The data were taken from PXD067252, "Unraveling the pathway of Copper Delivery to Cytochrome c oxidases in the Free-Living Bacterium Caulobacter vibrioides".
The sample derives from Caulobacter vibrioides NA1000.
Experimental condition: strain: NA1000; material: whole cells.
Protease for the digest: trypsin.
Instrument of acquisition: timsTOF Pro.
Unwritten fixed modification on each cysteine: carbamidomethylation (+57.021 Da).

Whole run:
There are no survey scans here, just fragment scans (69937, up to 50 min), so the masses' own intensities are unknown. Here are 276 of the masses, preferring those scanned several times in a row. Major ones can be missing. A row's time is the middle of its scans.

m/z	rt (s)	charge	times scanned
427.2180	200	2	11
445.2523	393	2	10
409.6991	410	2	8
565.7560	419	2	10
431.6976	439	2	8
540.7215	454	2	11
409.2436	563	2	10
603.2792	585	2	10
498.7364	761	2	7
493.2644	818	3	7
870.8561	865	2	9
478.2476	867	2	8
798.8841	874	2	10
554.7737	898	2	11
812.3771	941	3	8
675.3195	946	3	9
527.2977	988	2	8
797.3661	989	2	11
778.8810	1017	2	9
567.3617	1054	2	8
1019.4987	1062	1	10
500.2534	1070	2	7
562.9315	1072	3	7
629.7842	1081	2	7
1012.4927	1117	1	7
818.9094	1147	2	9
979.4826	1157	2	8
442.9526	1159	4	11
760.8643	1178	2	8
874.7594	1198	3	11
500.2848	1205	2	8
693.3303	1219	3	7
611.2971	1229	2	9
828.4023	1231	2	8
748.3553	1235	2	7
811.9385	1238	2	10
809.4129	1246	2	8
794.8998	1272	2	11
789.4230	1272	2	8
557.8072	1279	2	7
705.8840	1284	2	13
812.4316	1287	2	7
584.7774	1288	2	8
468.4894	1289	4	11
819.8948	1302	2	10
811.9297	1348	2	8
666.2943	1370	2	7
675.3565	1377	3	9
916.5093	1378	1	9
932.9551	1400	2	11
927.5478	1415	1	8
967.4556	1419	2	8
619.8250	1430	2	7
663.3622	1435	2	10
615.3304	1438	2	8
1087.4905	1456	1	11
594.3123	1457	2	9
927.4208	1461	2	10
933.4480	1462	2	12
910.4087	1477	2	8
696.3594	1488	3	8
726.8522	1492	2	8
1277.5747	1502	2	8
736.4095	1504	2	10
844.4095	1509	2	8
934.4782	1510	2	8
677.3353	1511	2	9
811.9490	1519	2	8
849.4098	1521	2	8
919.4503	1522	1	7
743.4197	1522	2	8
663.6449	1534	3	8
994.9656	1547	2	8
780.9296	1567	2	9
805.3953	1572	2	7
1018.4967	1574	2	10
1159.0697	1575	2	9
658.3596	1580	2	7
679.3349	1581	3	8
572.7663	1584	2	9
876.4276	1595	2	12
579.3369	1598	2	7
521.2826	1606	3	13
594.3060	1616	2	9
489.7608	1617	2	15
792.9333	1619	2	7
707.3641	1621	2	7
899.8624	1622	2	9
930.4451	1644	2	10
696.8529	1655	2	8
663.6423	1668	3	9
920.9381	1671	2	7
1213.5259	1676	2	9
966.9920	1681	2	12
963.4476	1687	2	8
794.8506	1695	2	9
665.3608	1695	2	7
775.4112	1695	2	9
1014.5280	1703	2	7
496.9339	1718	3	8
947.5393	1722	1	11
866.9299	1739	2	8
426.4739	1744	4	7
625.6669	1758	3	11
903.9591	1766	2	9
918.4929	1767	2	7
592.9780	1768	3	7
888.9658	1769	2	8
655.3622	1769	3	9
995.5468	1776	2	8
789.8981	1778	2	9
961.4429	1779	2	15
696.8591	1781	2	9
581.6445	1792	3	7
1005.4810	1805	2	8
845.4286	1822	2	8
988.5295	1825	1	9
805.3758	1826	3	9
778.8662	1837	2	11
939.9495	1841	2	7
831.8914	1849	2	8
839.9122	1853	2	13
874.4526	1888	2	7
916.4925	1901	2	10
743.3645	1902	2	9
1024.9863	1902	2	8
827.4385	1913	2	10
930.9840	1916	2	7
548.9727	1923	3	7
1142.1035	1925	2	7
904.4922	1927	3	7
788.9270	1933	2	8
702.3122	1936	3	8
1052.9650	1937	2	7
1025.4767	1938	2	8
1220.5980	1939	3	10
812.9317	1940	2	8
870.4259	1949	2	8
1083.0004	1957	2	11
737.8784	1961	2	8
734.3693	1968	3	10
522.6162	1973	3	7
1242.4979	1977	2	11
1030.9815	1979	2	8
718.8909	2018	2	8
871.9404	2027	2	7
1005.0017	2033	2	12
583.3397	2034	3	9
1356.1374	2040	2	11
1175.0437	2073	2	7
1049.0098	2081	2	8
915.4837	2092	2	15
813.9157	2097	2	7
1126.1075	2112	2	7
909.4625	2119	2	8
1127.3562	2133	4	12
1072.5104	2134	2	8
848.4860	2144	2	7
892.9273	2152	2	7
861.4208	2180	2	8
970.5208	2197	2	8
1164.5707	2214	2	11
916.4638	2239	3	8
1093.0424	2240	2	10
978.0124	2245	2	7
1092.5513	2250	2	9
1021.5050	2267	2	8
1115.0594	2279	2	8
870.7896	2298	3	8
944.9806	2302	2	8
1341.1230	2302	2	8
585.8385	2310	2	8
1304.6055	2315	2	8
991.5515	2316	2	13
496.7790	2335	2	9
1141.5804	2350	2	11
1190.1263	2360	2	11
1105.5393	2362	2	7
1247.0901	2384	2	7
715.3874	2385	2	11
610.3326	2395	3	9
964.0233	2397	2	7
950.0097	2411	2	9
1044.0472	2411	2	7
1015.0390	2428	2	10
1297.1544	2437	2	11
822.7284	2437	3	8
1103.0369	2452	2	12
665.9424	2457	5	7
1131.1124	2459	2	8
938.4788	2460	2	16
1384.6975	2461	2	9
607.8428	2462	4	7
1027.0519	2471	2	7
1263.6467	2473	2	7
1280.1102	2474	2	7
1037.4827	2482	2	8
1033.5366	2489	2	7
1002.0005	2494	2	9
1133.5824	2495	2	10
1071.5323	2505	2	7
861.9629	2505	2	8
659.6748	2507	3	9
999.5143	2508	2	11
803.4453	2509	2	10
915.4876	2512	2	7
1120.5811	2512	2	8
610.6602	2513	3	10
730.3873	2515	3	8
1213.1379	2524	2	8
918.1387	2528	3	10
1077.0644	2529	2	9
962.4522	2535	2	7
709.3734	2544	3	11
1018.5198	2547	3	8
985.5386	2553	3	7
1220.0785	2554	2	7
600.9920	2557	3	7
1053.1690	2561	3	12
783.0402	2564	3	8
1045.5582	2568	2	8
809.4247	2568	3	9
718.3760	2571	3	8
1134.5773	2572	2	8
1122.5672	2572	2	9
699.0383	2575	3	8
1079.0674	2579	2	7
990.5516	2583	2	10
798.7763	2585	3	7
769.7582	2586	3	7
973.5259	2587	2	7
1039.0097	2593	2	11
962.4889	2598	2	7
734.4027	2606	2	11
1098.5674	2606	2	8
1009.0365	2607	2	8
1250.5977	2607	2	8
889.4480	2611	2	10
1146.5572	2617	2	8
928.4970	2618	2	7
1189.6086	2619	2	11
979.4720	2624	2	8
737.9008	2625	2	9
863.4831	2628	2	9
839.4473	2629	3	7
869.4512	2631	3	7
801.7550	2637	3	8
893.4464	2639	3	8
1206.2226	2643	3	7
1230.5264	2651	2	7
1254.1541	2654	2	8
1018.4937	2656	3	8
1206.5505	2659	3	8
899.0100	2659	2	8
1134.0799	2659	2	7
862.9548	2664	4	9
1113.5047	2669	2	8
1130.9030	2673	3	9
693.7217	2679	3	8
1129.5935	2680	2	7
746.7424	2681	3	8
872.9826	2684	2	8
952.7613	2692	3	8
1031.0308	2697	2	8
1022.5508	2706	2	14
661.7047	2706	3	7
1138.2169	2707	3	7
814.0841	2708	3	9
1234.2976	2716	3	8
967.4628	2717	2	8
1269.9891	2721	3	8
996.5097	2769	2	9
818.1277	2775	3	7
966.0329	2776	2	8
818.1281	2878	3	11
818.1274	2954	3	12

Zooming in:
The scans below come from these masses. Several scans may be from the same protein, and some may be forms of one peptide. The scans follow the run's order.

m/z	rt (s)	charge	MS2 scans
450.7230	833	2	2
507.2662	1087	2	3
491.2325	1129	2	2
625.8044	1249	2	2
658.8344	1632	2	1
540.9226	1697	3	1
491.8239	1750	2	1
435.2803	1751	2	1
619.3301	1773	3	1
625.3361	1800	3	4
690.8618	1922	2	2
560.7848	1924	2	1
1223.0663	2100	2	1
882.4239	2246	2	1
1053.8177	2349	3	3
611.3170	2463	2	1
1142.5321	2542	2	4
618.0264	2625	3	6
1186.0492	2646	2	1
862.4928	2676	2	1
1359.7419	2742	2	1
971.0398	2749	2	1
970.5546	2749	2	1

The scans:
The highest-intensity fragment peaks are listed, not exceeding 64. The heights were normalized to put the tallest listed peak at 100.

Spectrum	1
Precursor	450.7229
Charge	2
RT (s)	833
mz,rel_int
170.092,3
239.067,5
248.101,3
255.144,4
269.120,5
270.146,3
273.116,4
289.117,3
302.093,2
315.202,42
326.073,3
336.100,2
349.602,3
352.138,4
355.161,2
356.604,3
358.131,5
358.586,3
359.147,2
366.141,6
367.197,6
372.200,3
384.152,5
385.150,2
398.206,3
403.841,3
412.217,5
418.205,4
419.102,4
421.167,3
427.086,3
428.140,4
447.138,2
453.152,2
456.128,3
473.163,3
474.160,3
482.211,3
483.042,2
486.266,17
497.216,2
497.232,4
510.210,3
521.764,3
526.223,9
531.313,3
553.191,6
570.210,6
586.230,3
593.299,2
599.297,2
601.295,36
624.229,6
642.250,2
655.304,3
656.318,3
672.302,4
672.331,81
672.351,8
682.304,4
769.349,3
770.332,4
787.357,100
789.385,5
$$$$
Possible identities:
* IDADGNPAK	very strong
Source protein: M16 family peptidase (CCNA_02661, A0A0H3CB39)
Labelled peaks:
787.36,y8
672.33,y7
315.20,y3
601.30,y6
486.27,y5
412.22,y4-NH3
384.15,internal-DGNP
770.33,y8-NH3
769.35,y8-H2O
655.30,y7-NH3

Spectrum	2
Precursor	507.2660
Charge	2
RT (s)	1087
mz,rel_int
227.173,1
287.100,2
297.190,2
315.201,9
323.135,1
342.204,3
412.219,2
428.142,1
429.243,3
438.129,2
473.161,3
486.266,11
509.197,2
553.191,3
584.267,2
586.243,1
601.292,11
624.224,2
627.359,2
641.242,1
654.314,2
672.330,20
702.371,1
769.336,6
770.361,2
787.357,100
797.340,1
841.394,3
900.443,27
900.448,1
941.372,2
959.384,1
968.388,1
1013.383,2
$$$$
Against scan 1, this peptide measures about 113.09 Da heavier. Shared peaks include that scan's y3, y5, y6, y7 and y8.
Possible identities:
* IIDADGNPAK	very strong
Source protein: M16 family peptidase (CCNA_02661, A0A0H3CB39)
Labelled peaks:
787.36,y8
900.44,y9
672.33,y7
601.29,y6
486.27,y5
315.20,y3
769.34,y8-H2O
342.20,b3
429.24,y4
654.31,y7-H2O
297.19,y3-H2O
287.10,internal-DGN
412.22,y4-NH3
584.27,y6-NH3
227.17,b2

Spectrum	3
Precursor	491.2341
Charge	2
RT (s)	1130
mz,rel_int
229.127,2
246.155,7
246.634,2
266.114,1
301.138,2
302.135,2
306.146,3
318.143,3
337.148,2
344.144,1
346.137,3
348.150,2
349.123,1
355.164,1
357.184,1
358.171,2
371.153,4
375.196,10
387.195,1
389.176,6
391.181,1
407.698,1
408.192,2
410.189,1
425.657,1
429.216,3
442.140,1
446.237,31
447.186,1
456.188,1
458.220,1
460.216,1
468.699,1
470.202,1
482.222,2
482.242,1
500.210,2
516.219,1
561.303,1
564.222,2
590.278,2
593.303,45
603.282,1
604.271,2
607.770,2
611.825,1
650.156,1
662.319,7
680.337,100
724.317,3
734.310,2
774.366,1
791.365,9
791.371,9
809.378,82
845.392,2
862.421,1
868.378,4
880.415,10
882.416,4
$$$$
Possible identities:
* TAESFAEAR	very strong
Source protein: M16 family peptidase (CCNA_02661, A0A0H3CB39)
Labelled peaks:
680.34,y6
809.38,y7
593.30,y5
446.24,y4
375.20,y3
880.42,y8
791.37,y7-H2O
662.32,y6-H2O
246.16,y2
371.15,b4-H2O
306.15,internal-SFA
302.14,b3
482.22,prec-H2O++
229.13,y2-NH3
358.17,y3-NH3
357.18,y3-H2O

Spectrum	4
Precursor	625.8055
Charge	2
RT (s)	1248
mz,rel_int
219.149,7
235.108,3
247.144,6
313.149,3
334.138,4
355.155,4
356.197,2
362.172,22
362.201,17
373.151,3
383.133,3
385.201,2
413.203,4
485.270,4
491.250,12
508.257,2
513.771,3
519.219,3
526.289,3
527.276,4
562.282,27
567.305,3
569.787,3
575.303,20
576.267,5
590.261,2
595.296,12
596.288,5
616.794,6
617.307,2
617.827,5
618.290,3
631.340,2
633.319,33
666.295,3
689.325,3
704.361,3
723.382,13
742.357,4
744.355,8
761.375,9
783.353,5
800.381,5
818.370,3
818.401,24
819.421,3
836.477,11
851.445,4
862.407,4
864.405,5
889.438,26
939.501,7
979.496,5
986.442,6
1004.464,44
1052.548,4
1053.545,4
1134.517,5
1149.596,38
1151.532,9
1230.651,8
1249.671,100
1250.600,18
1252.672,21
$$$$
Possible identities:
* VFDAGQAAETGGK	very strong
Source protein: M16 family peptidase (CCNA_02661, A0A0H3CB39)
Labelled peaks:
1004.46,y11
633.32,y7
562.28,y6
889.44,y10
818.40,y9
362.17,b3
1250.60,prec
362.20,y4
491.25,y5
1151.53,y12
761.38,y8
744.36,y8-NH3
219.15,a2
616.79,prec-H2O++
247.14,b2
576.27,y12++
1134.52,y12-NH3
800.38,y9-H2O
334.14,internal-FDA
742.36,b8-H2O
618.29,b6
689.33,b7

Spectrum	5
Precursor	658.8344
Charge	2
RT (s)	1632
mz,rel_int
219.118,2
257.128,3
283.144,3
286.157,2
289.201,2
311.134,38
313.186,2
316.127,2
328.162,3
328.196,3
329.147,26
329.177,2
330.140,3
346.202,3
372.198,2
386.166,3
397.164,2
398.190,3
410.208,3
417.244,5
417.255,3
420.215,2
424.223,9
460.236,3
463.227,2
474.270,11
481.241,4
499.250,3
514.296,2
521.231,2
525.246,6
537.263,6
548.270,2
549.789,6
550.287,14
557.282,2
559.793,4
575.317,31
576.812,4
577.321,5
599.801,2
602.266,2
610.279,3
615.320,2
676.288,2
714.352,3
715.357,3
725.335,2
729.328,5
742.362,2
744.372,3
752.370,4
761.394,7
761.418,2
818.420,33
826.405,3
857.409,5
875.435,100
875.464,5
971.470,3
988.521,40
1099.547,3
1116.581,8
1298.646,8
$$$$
Possible identities:
* EAQLGGWTGAQAK	very strong
Source protein: M16 family peptidase (CCNA_02661, A0A0H3CB39)
Labelled peaks:
875.44,y9
988.52,y10
311.13,b3-H2O
818.42,y8
575.32,y6
329.15,b3
550.29,y11-NH3++
474.27,y5
424.22,b4-H2O
1116.58,y11
761.39,y7
549.79,y11-H2O++
417.24,y4
857.41,y9-H2O
481.24,b5-H2O
499.25,b5
328.16,internal-GAQA
346.20,y3
328.20,y3-H2O
1099.55,y11-NH3
971.47,b10
744.37,y7-NH3
372.20,y7-H2O++
742.36,b7
725.34,b7-NH3
313.19,internal-AQL
329.18,y3-NH3

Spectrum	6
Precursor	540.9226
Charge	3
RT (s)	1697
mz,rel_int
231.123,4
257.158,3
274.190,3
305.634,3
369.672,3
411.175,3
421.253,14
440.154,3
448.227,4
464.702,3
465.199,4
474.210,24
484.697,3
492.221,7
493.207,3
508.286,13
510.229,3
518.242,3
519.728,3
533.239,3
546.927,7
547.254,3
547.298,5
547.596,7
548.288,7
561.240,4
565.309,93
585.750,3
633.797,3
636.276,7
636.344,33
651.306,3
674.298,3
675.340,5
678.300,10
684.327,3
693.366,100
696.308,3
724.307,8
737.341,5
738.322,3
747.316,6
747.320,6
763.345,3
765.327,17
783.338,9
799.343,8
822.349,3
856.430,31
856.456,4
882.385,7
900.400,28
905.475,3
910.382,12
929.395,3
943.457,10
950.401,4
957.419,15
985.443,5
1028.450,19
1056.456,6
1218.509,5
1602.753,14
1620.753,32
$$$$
Possible identities:
* [Glu->pyro-Glu]-EDKHWSYGAGSFVR	weak
Source protein: M16 family peptidase (CCNA_02661, A0A0H3CB39), if the peptide is right
Labelled peaks:
693.37,y7
565.31,y5
636.34,y6
1620.75,prec
856.43,y8
474.21,b4-H2O
1028.45,a9
765.33,b6
421.25,y3
508.29,y4
910.38,b7-H2O
943.46,y9
678.30,b5
548.29,y5-NH3
492.22,b4
1056.46,b9
747.32,b6-H2O
547.30,y5-H2O
674.30,b12++
274.19,y2
493.21,b8++
257.16,y2-NH3
633.80,y11++
484.70,b8-NH3++
519.73,b9-H2O++
411.18,internal-HWS
464.70,b7++

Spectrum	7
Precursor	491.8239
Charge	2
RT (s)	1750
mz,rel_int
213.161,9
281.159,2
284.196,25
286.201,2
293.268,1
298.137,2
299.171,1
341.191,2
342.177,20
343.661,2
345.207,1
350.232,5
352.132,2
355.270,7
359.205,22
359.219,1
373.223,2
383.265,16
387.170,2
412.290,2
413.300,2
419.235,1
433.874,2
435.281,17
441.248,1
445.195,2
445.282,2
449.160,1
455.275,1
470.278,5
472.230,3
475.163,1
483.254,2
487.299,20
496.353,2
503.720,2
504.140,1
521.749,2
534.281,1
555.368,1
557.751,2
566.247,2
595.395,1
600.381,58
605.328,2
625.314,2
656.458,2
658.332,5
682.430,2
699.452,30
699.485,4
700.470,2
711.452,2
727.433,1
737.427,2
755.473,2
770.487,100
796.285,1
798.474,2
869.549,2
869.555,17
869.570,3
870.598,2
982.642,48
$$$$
Possible identities:
* IVAVIKPSR	very strong
Source protein: Nitrogen regulatory protein P-II (glnC, A0A0H3C637)
Labelled peaks:
770.49,y7
600.38,y5
982.64,prec
699.45,y6
284.20,b3
359.21,y3
342.18,y3-NH3
487.30,y4
869.56,y8
435.28,y8++
383.27,b4
213.16,b2
355.27,a4
350.23,y6++
470.28,y4-NH3
682.43,y6-NH3
412.29,internal-AVIK
496.35,b5
341.19,y3-H2O

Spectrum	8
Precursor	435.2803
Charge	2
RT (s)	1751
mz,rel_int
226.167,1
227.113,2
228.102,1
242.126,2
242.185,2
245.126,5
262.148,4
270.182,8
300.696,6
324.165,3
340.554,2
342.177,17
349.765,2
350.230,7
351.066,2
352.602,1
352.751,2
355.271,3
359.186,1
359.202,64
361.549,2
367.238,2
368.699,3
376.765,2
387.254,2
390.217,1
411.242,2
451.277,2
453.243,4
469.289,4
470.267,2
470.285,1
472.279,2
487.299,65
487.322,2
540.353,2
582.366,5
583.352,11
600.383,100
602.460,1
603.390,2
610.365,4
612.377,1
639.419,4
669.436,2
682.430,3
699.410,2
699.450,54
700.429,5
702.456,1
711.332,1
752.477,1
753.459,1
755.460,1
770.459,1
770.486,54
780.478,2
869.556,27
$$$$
Against scan 7, this peptide measures about 113.09 Da lighter. Recurring here: scan 7's y3, y4, y5, y6, y6++ and y7. Shifted by that mass: that scan's b4 to 270.18 (b3 here).
Possible identities:
* VAVIKPSR	very strong
Source protein: Nitrogen regulatory protein P-II (glnC, A0A0H3C637)
Labelled peaks:
600.38,y5
487.30,y4
359.20,y3
770.49,y7
699.45,y6
869.56,prec
342.18,y3-NH3
583.35,y5-NH3
270.18,b3
350.23,y6++
300.70,y5++
245.13,y2-NH3
582.37,y5-H2O
469.29,y4-H2O
262.15,y2
682.43,y6-NH3
470.27,y4-NH3
242.19,a3
752.48,y7-H2O
753.46,y7-NH3

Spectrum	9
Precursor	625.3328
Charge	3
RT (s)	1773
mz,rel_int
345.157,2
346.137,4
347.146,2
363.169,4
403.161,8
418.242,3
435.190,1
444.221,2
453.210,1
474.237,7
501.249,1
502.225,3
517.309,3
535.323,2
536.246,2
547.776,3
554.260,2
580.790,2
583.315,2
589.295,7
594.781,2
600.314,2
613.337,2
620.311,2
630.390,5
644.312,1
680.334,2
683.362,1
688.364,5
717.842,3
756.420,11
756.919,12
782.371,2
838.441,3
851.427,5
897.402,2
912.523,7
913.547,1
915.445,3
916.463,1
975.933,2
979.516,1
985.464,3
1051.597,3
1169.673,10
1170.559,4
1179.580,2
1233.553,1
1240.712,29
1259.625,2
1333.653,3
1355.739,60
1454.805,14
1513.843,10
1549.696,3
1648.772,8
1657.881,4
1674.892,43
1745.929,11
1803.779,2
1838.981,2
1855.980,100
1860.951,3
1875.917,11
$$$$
Possible identities:
* QAYGVDATRPGQLVVSGR	very strong
Source protein: Stalk cross-band protein StpC (stpC, A0A0H3CAU4)
Labelled peaks:
1355.74,y13
1674.89,y16
1240.71,y12
1454.81,y14
756.92,y15++ iso1
1745.93,y17
756.42,y15++
1169.67,y11
403.16,b4-NH3
912.52,y9
630.39,y6
363.17,b3
346.14,b3-NH3
1657.88,y16-NH3
418.24,y4
1051.60,y10-NH3
502.23,b5-NH3
517.31,y5
444.22,internal-DATR
345.16,b3-H2O
501.25,b5-H2O
435.19,internal-YGVD
Probably co-isolated: HSEVTLDDKYVLEDGR (3+, m/z 625.98): b4 453.21, b5 554.26, y5 589.30, y6 688.36, b7 782.37, y7 851.43, y8 979.52

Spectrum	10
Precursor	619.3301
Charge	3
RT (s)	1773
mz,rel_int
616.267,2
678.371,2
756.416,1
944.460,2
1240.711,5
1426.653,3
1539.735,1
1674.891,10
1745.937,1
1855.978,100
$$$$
Possible identities: no reliable match

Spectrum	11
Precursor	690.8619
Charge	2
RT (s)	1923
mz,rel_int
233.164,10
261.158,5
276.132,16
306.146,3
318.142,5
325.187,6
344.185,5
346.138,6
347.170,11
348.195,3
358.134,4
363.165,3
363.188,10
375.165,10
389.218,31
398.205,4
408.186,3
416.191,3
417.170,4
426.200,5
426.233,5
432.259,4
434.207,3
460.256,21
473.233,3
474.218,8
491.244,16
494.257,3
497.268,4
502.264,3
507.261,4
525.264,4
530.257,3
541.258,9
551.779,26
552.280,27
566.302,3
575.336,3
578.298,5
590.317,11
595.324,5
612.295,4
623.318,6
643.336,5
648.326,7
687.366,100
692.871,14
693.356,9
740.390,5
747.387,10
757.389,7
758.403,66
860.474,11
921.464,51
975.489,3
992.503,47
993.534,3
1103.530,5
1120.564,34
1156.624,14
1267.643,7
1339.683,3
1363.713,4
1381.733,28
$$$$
Possible identities:
* LFQAYAPVQTDK	very strong
Source protein: M16 family peptidase (CCNA_02661, A0A0H3CB39)
Labelled peaks:
687.37,y6
758.40,y7
921.46,y8
992.50,y9
1120.56,y10
389.22,b3
552.28,y10-H2O++ iso1
551.78,y10-H2O++
460.26,b4
276.13,internal-FQ
491.24,y4
590.32,y5
347.17,internal-FQA
233.16,a2
363.19,y3
541.26,internal-PVQTD
474.22,y4-NH3
1267.64,y11
623.32,b5
325.19,internal-PVQ
1103.53,y10-NH3
740.39,y7-H2O
595.32,a5
344.19,y6++
426.23,internal-PVQT
261.16,b2
432.26,a4
363.17,internal-QAY
473.23,y4-H2O
306.15,internal-AYA
975.49,y9-NH3

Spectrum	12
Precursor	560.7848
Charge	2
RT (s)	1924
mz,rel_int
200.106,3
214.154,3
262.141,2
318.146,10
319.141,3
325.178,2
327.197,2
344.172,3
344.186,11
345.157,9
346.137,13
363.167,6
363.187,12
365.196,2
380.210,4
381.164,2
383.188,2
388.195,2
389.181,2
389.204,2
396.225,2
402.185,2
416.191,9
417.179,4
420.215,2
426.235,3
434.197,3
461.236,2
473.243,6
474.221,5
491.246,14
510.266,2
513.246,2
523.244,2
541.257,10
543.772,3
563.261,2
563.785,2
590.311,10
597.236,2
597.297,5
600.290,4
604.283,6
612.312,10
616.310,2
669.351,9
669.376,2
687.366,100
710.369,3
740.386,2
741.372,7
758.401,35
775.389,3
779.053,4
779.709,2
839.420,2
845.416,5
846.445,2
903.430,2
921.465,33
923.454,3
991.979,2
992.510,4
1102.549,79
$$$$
Compared with scan 11, this peptide measures about 260.15 Da lighter. Shared peaks include that scan's y3, y4, y5, y6, y6++, y7, y8 and y9. Moved by the same mass: that scan's b4 to 200.11 (b2 here), b5 to 363.17 (b3 here).
Possible identities:
* QAYAPVQTDK	very strong
Source protein: M16 family peptidase (CCNA_02661, A0A0H3CB39)
Labelled peaks:
687.37,y6
758.40,y7
921.47,y8
491.25,y4
346.14,b3-NH3
363.19,y3
344.19,y6++
541.26,internal-PVQTD
612.31,b6-H2O
590.31,y5
669.35,y6-H2O
416.19,b4-H2O
345.16,b3-H2O
741.37,y7-NH3
363.17,b3
473.24,y4-H2O
474.22,y4-NH3
417.18,b4-NH3
992.51,y9
426.24,internal-PVQT
200.11,b2
434.20,b4
513.25,b5-H2O
262.14,y2
396.23,internal-APVQ
461.24,y8++

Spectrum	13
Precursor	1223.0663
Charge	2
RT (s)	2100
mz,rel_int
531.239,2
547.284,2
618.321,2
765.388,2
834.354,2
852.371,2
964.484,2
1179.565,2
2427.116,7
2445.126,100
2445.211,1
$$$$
Possible identities:
* GTGTDVSAYNAQTGSAAQFAGDLSR	strong
Source protein: Stalk cross-band protein StpC (stpC, A0A0H3CAU4)
Labelled peaks:
2445.13,prec
547.28,y5
618.32,y6
964.48,y9
765.39,y7
834.35,b9-H2O
852.37,b9
531.24,b6
1179.57,y12

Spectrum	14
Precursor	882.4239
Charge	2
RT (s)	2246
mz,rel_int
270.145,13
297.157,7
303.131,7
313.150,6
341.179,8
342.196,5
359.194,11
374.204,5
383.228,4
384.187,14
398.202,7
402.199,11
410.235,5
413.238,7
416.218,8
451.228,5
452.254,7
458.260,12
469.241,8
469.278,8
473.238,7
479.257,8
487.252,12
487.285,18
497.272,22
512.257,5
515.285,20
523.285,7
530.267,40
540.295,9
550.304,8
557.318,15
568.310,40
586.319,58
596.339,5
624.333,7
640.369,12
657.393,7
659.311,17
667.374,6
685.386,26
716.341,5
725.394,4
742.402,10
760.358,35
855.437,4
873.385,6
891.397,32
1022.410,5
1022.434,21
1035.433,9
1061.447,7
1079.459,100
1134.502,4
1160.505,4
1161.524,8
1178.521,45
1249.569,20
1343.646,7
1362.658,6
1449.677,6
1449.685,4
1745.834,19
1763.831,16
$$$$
Possible identities:
* AGVSSLAVGMMTEGT[Dehydrated]TNR	weak
* AGVSSLAVGMMTEGTT[Dehydrated]NR	weak
Source protein: M16 family peptidase (CCNA_02661, A0A0H3CB39)
Labelled peaks under the best match:
1079.46,y10
586.32,b7
1178.52,y11
568.31,b7-H2O
530.27,y5
760.36,y7
891.40,y8
685.39,b8
497.27,b6-H2O
1022.43,y9
515.29,b6
1249.57,y12
487.29,a6
659.31,y6
1763.83,prec
384.19,b5-H2O
359.19,internal-SSLA
402.20,b5
742.40,b9
297.16,b4-H2O
657.39,a8
1061.45,y10-H2O
473.24,y4
667.37,b8-H2O
873.39,y8-H2O
1362.66,y13
716.34,y14-H2O++
512.26,y5-H2O
374.20,a5
855.44,b10-H2O
1160.51,y11-H2O
1449.69,y14

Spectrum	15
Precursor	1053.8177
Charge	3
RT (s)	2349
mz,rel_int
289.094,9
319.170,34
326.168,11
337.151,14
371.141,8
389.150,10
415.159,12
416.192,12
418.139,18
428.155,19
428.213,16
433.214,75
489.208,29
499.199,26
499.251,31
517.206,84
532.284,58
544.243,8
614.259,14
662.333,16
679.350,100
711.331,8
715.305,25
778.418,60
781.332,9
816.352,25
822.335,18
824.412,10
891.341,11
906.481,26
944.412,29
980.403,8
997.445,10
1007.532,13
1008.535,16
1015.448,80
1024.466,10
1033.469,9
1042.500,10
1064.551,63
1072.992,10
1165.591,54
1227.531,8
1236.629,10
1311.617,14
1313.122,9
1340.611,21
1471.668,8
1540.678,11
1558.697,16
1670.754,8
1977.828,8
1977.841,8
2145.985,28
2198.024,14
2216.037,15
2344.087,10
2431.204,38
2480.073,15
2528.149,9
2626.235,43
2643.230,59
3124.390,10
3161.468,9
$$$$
Possible identities:
* EVCGAPTTGAAPDIMSYDSATGTQVFVNSGR	very strong
Source protein: Stalk cross-band protein StpC (stpC, A0A0H3CAU4)
Labelled peaks:
679.35,y6
517.21,b5
1015.45,b11
433.21,y4
1064.55,y10
778.42,y7
2643.23,y26
532.28,y5
1165.59,y11
2626.24,y26-NH3
319.17,y3
499.25,internal-PTTGAA
489.21,a5
944.41,b10
499.20,b5-H2O
906.48,y8
715.31,b7
816.35,b8
1340.61,b14
428.16,b4-H2O
1558.70,b16
662.33,y13++
428.21,internal-PTTGA
1008.54,y9 iso1
2216.04,y21
614.26,b6
2198.02,y21-H2O
1007.53,y9
416.19,y4-NH3
1540.68,b16-H2O
326.17,internal-PDI
1236.63,y12
2344.09,y23
1072.99,y20++
997.45,b11-H2O
389.15,b3
1024.47,y19++
1313.12,y26-H2O++
289.09,internal-CGA
2528.15,y25-H2O
544.24,internal-PDIMS
1471.67,b15
1670.75,y16-H2O
371.14,b3-H2O
711.33,y14-NH3++
1227.53,b13

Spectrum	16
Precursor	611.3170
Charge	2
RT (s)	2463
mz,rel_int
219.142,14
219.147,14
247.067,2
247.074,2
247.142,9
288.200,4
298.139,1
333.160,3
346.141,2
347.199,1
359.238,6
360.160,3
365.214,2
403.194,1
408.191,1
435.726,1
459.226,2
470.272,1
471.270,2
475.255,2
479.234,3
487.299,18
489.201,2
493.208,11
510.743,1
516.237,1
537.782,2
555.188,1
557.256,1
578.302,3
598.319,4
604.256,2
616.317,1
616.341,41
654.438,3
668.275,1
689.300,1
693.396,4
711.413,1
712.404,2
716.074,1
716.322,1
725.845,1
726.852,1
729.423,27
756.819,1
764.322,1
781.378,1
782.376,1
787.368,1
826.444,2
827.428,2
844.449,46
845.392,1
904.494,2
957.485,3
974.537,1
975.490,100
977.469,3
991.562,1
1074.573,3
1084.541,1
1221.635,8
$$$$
Possible identities:
* FVMDLEQALR	very strong
Source protein: Nitrogen regulatory protein P-II (glnC, A0A0H3C637)
Labelled peaks:
975.49,y8
844.45,y7
616.34,y5
729.42,y6
487.30,y4
219.15,a2
493.21,b4
247.14,b2
359.24,y3
598.32,y5-H2O
288.20,y2
360.16,internal-MDL
1074.57,y9
957.49,y8-H2O
247.07,internal-MD
826.44,y7-H2O
537.78,y9++
365.21,y6++
712.40,y6-NH3
346.14,internal-VMD
459.23,internal-VMDL
489.20,internal-MDLE
827.43,y7-NH3
711.41,y6-H2O
470.27,y4-NH3
845.39,b7-H2O

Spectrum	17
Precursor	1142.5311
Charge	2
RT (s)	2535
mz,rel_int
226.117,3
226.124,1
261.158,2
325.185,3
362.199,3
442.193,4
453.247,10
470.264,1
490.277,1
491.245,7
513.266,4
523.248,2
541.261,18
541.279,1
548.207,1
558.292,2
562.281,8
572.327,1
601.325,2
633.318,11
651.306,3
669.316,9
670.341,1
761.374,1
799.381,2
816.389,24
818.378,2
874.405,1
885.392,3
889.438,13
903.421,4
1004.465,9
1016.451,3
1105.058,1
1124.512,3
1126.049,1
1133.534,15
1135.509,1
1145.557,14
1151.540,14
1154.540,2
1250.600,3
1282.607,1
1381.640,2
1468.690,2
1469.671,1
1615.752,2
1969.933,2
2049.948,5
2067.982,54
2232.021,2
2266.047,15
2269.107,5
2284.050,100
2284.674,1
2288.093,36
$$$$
Relative to scan 4, this peptide measures about 1033.45 Da heavier. The peaks in common include scan 4's y4, y5, y6, y7, y8, y10, y11 and y12.
Possible identities:
* DTPQVQFSMVFDAGQAAETGGK	very strong
Source protein: M16 family peptidase (CCNA_02661, A0A0H3CB39)
Labelled peaks:
2284.05,prec
2067.98,y20
816.39,b7
541.26,b5
1133.53,b10
1151.54,y12
889.44,y10
633.32,y7
453.25,internal-PQVQ
1004.47,y11
669.32,b6
562.28,y6
491.25,y5
2049.95,y20-H2O
903.42,b8
442.19,b4
513.27,a5
362.20,y4
226.12,internal-PQ
325.19,internal-PQV
1016.45,b9-H2O
651.31,b6-H2O
1250.60,y13
799.38,y16-H2O++
1381.64,y14
1615.75,y16
523.25,b5-H2O
1468.69,y15
261.16,y3
761.37,y8

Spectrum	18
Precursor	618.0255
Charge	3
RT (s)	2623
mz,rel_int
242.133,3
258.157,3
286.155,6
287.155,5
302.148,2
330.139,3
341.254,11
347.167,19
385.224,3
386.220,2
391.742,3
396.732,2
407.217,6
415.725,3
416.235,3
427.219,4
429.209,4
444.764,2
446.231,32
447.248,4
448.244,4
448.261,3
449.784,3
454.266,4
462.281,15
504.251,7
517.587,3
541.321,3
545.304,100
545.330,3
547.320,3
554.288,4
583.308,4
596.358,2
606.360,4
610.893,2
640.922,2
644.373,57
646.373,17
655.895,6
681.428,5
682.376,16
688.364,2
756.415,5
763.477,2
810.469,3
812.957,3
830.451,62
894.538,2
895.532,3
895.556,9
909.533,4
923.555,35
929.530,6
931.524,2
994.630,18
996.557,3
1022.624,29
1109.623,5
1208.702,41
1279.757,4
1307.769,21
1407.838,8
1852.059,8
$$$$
Possible identities:
* KVIKPDELVWVVVGDR	very strong
Source protein: M16 family peptidase (CCNA_02661, A0A0H3CB39)
Labelled peaks:
545.30,y5
830.45,y7
644.37,y6
1208.70,b10
923.56,b8
446.23,y4
1022.62,b9
1307.77,b11
347.17,y3
994.63,a9
462.28,b8++
341.25,b3
895.56,a8
1852.06,prec
407.22,y7-NH3++
286.16,internal-VW
756.42,y13++
681.43,b6
429.21,y4-NH3
454.27,internal-IKPD
330.14,y3-NH3
385.22,internal-VWV
415.73,y7++
812.96,y14++
810.47,b7
396.73,b7-H2O++

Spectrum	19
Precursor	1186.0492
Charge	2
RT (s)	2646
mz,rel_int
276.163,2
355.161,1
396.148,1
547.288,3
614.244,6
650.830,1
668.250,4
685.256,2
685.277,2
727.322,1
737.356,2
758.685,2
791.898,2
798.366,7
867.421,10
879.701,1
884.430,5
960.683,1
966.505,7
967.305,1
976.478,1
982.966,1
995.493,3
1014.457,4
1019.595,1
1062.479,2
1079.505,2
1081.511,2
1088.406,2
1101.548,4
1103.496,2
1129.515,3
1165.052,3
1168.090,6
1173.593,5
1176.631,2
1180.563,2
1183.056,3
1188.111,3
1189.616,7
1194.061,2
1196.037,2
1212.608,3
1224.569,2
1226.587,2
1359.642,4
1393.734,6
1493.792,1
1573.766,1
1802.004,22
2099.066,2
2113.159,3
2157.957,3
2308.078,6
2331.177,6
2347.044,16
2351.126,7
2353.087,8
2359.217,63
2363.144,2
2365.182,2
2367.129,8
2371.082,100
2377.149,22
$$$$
Possible identities:
* NPSDEAAIDVM[Oxidation]NTLFGGDFVSR	strong
Source protein: M16 family peptidase (CCNA_02661, A0A0H3CB39)
Labelled peaks:
2371.08,prec
798.37,b8
614.24,b6
884.43,y8
1359.64,y12
668.25,b7-NH3
1212.61,y11
737.36,y7
685.28,b7
396.15,b4-H2O

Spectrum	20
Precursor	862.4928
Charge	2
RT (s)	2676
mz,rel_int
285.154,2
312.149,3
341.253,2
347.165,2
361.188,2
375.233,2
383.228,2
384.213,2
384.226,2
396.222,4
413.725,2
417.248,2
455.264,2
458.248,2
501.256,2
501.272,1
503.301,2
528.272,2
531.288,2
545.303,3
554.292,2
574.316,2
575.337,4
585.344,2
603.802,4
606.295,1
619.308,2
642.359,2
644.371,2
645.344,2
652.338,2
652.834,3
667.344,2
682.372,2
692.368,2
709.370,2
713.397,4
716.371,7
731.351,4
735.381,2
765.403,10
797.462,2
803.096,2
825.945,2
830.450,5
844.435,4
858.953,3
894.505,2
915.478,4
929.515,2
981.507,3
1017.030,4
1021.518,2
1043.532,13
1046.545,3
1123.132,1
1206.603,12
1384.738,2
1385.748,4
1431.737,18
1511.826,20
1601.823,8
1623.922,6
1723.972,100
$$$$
Relative to scan 18, this peptide measures about 128.08 Da lighter. Shared peaks include scan 18's y3, y5, y6 and y7. Moved by the same mass, divided by the ion's charge: that scan's b7 to 682.37 (b6 here), y13++ to 692.37 (y12++ here).
Possible identities:
* VIKPDELVWVVVGDR	strong
Source protein: M16 family peptidase (CCNA_02661, A0A0H3CB39)
Labelled peaks:
1723.97,prec
1511.83,y13
830.45,y7
545.30,y5
528.27,y5-NH3
682.37,b6
929.52,y8
341.25,b3
347.17,y3
644.37,y6
692.37,y12++
Probably co-isolated: KGLSDETLAQYPLAGGVFAVPVDVAGQPQHEVR (4+, m/z 862.95): b7 731.35, y6 765.40, b8 844.44, b9 915.48, y9 1021.52, b10 1043.53, b11 1206.60, y13 1431.74, b16 1601.82

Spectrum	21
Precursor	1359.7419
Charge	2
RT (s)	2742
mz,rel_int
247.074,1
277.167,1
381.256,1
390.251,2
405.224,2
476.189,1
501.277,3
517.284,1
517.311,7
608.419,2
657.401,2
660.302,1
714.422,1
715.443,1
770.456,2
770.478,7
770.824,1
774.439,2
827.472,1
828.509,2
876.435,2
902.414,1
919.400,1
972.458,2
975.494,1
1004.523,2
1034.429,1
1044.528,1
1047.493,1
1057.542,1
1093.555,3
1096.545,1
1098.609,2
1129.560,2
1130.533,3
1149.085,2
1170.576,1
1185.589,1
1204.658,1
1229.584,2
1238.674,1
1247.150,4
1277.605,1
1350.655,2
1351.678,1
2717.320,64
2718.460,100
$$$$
Possible identities:
* ILPVLAYGPSSPYGVLSTEASVGAITR	weak
Source protein: M16 family peptidase (CCNA_02661, A0A0H3CB39), if the peptide is right
Labelled peaks:
2718.46,prec
770.48,b7
517.31,y5
774.44,y8
1098.61,b11
1004.52,y10
1204.66,y12

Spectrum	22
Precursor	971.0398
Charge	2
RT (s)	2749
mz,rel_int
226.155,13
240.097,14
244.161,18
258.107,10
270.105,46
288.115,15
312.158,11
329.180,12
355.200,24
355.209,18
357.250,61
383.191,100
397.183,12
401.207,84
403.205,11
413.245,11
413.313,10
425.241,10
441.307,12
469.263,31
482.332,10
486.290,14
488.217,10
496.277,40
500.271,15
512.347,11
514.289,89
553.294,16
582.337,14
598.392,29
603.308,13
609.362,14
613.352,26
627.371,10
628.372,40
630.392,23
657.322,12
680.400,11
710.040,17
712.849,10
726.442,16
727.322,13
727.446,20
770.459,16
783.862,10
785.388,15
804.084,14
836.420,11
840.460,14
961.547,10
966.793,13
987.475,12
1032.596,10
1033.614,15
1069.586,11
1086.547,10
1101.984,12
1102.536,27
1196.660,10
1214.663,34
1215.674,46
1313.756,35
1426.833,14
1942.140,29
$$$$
Possible identities:
* DATLIIVGDTTLEQILPK via the M+1 peak	strong
Source protein: M16 family peptidase (CCNA_02661, A0A0H3CB39)
Labelled peaks:
383.19,b4-H2O
514.29,b5
401.21,b4
357.25,y3
1215.67,y11 iso1
270.11,b3-H2O
496.28,b5-H2O
628.37,b6 iso1
1313.76,y12
1214.66,y11
598.39,y5
727.45,y6
726.44,b7
770.46,y14++
288.12,b3
240.10,internal-EQ-H2O
609.36,b6-H2O
1426.83,y13
226.16,y2-H2O
441.31,internal-TLII
627.37,b6
258.11,internal-EQ
961.55,prec-H2O++
1196.66,y11-H2O

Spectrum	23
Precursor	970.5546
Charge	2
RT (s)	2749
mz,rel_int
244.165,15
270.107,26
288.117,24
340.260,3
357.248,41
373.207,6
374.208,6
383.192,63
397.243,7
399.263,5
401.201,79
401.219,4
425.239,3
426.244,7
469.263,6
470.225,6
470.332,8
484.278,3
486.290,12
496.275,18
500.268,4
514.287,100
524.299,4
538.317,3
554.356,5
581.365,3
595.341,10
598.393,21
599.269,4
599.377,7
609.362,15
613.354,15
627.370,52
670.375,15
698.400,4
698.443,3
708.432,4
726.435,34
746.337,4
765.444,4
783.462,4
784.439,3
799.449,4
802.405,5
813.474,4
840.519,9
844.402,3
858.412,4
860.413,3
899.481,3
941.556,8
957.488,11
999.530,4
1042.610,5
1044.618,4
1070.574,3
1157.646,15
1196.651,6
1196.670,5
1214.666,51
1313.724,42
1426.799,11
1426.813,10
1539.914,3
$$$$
Possible identities:
* DATLIIVGDTTLEQILPK	very strong
Source protein: M16 family peptidase (CCNA_02661, A0A0H3CB39)
Labelled peaks:
514.29,b5
401.20,b4
383.19,b4-H2O
627.37,b6
1214.67,y11
1313.72,y12
357.25,y3
726.44,b7
270.11,b3-H2O
288.12,b3
598.39,y5
496.28,b5-H2O
1157.65,y10
609.36,b6-H2O
244.17,y2
486.29,a5
1426.81,y13
840.52,y7
941.56,y8
470.33,y4
599.38,a6
1196.65,y11-H2O
373.21,a4
1042.61,y9
399.26,internal-ATLI
999.53,b10
708.43,b7-H2O
765.44,b8-H2O
783.46,b8
340.26,internal-LII
484.28,internal-LEQI
581.37,y5-NH3
698.44,a7
1539.91,y14

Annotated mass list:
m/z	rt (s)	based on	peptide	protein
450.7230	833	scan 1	IDADGNPAK	M16 family peptidase (A0A0H3CB39)
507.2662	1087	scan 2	IIDADGNPAK	M16 family peptidase (A0A0H3CB39)
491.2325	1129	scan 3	TAESFAEAR	M16 family peptidase (A0A0H3CB39)
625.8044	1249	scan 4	VFDAGQAAETGGK	M16 family peptidase (A0A0H3CB39)
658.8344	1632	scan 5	EAQLGGWTGAQAK	M16 family peptidase (A0A0H3CB39)
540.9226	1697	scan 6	[Glu->pyro-Glu]-EDKHWSYGAGSFVR (uncertain)	M16 family peptidase (A0A0H3CB39), if the peptide is right
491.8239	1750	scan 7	IVAVIKPSR	glnC
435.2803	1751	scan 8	VAVIKPSR	glnC
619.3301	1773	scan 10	unknown	-
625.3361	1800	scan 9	QAYGVDATRPGQLVVSGR	stpC
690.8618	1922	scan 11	LFQAYAPVQTDK	M16 family peptidase (A0A0H3CB39)
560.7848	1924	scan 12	QAYAPVQTDK	M16 family peptidase (A0A0H3CB39)
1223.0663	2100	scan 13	GTGTDVSAYNAQTGSAAQFAGDLSR	stpC
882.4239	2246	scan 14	AGVSSLAVGMMTEGT[Dehydrated]TNR (site uncertain)	M16 family peptidase (A0A0H3CB39)
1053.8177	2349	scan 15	EVCGAPTTGAAPDIMSYDSATGTQVFVNSGR	stpC
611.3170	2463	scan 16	FVMDLEQALR	glnC
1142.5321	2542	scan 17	DTPQVQFSMVFDAGQAAETGGK	M16 family peptidase (A0A0H3CB39)
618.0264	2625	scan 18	KVIKPDELVWVVVGDR	M16 family peptidase (A0A0H3CB39)
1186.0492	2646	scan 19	NPSDEAAIDVM[Oxidation]NTLFGGDFVSR	M16 family peptidase (A0A0H3CB39)
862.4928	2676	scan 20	VIKPDELVWVVVGDR	M16 family peptidase (A0A0H3CB39)
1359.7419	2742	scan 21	ILPVLAYGPSSPYGVLSTEASVGAITR (uncertain)	M16 family peptidase (A0A0H3CB39), if the peptide is right
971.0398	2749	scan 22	DATLIIVGDTTLEQILPK via the M+1 peak	M16 family peptidase (A0A0H3CB39)
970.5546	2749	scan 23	DATLIIVGDTTLEQILPK	M16 family peptidase (A0A0H3CB39)

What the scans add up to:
- Scans 1, 2, 3, 4, 5, 11, 12, 14, 17, 18, 19, 20, 22 and 23: 13 peptides of M16 family peptidase (CCNA_02661, A0A0H3CB39). These scans cover residues 521-560, 683-700, 702-714, 751-772, 799-819, 895-910 and 926-935 of its 935 residues. Scans 6 and 21 may belong here too.
- Scans 7, 8 and 16: 3 peptides of Nitrogen regulatory protein P-II (glnC, A0A0H3C637). These scans cover residues 4-12 and 92-101 of its 114 residues.
- Scans 9, 13 and 15: 3 peptides of Stalk cross-band protein StpC (stpC, A0A0H3CAU4). These scans cover residues 44-99 and 114-131 of its 212 residues.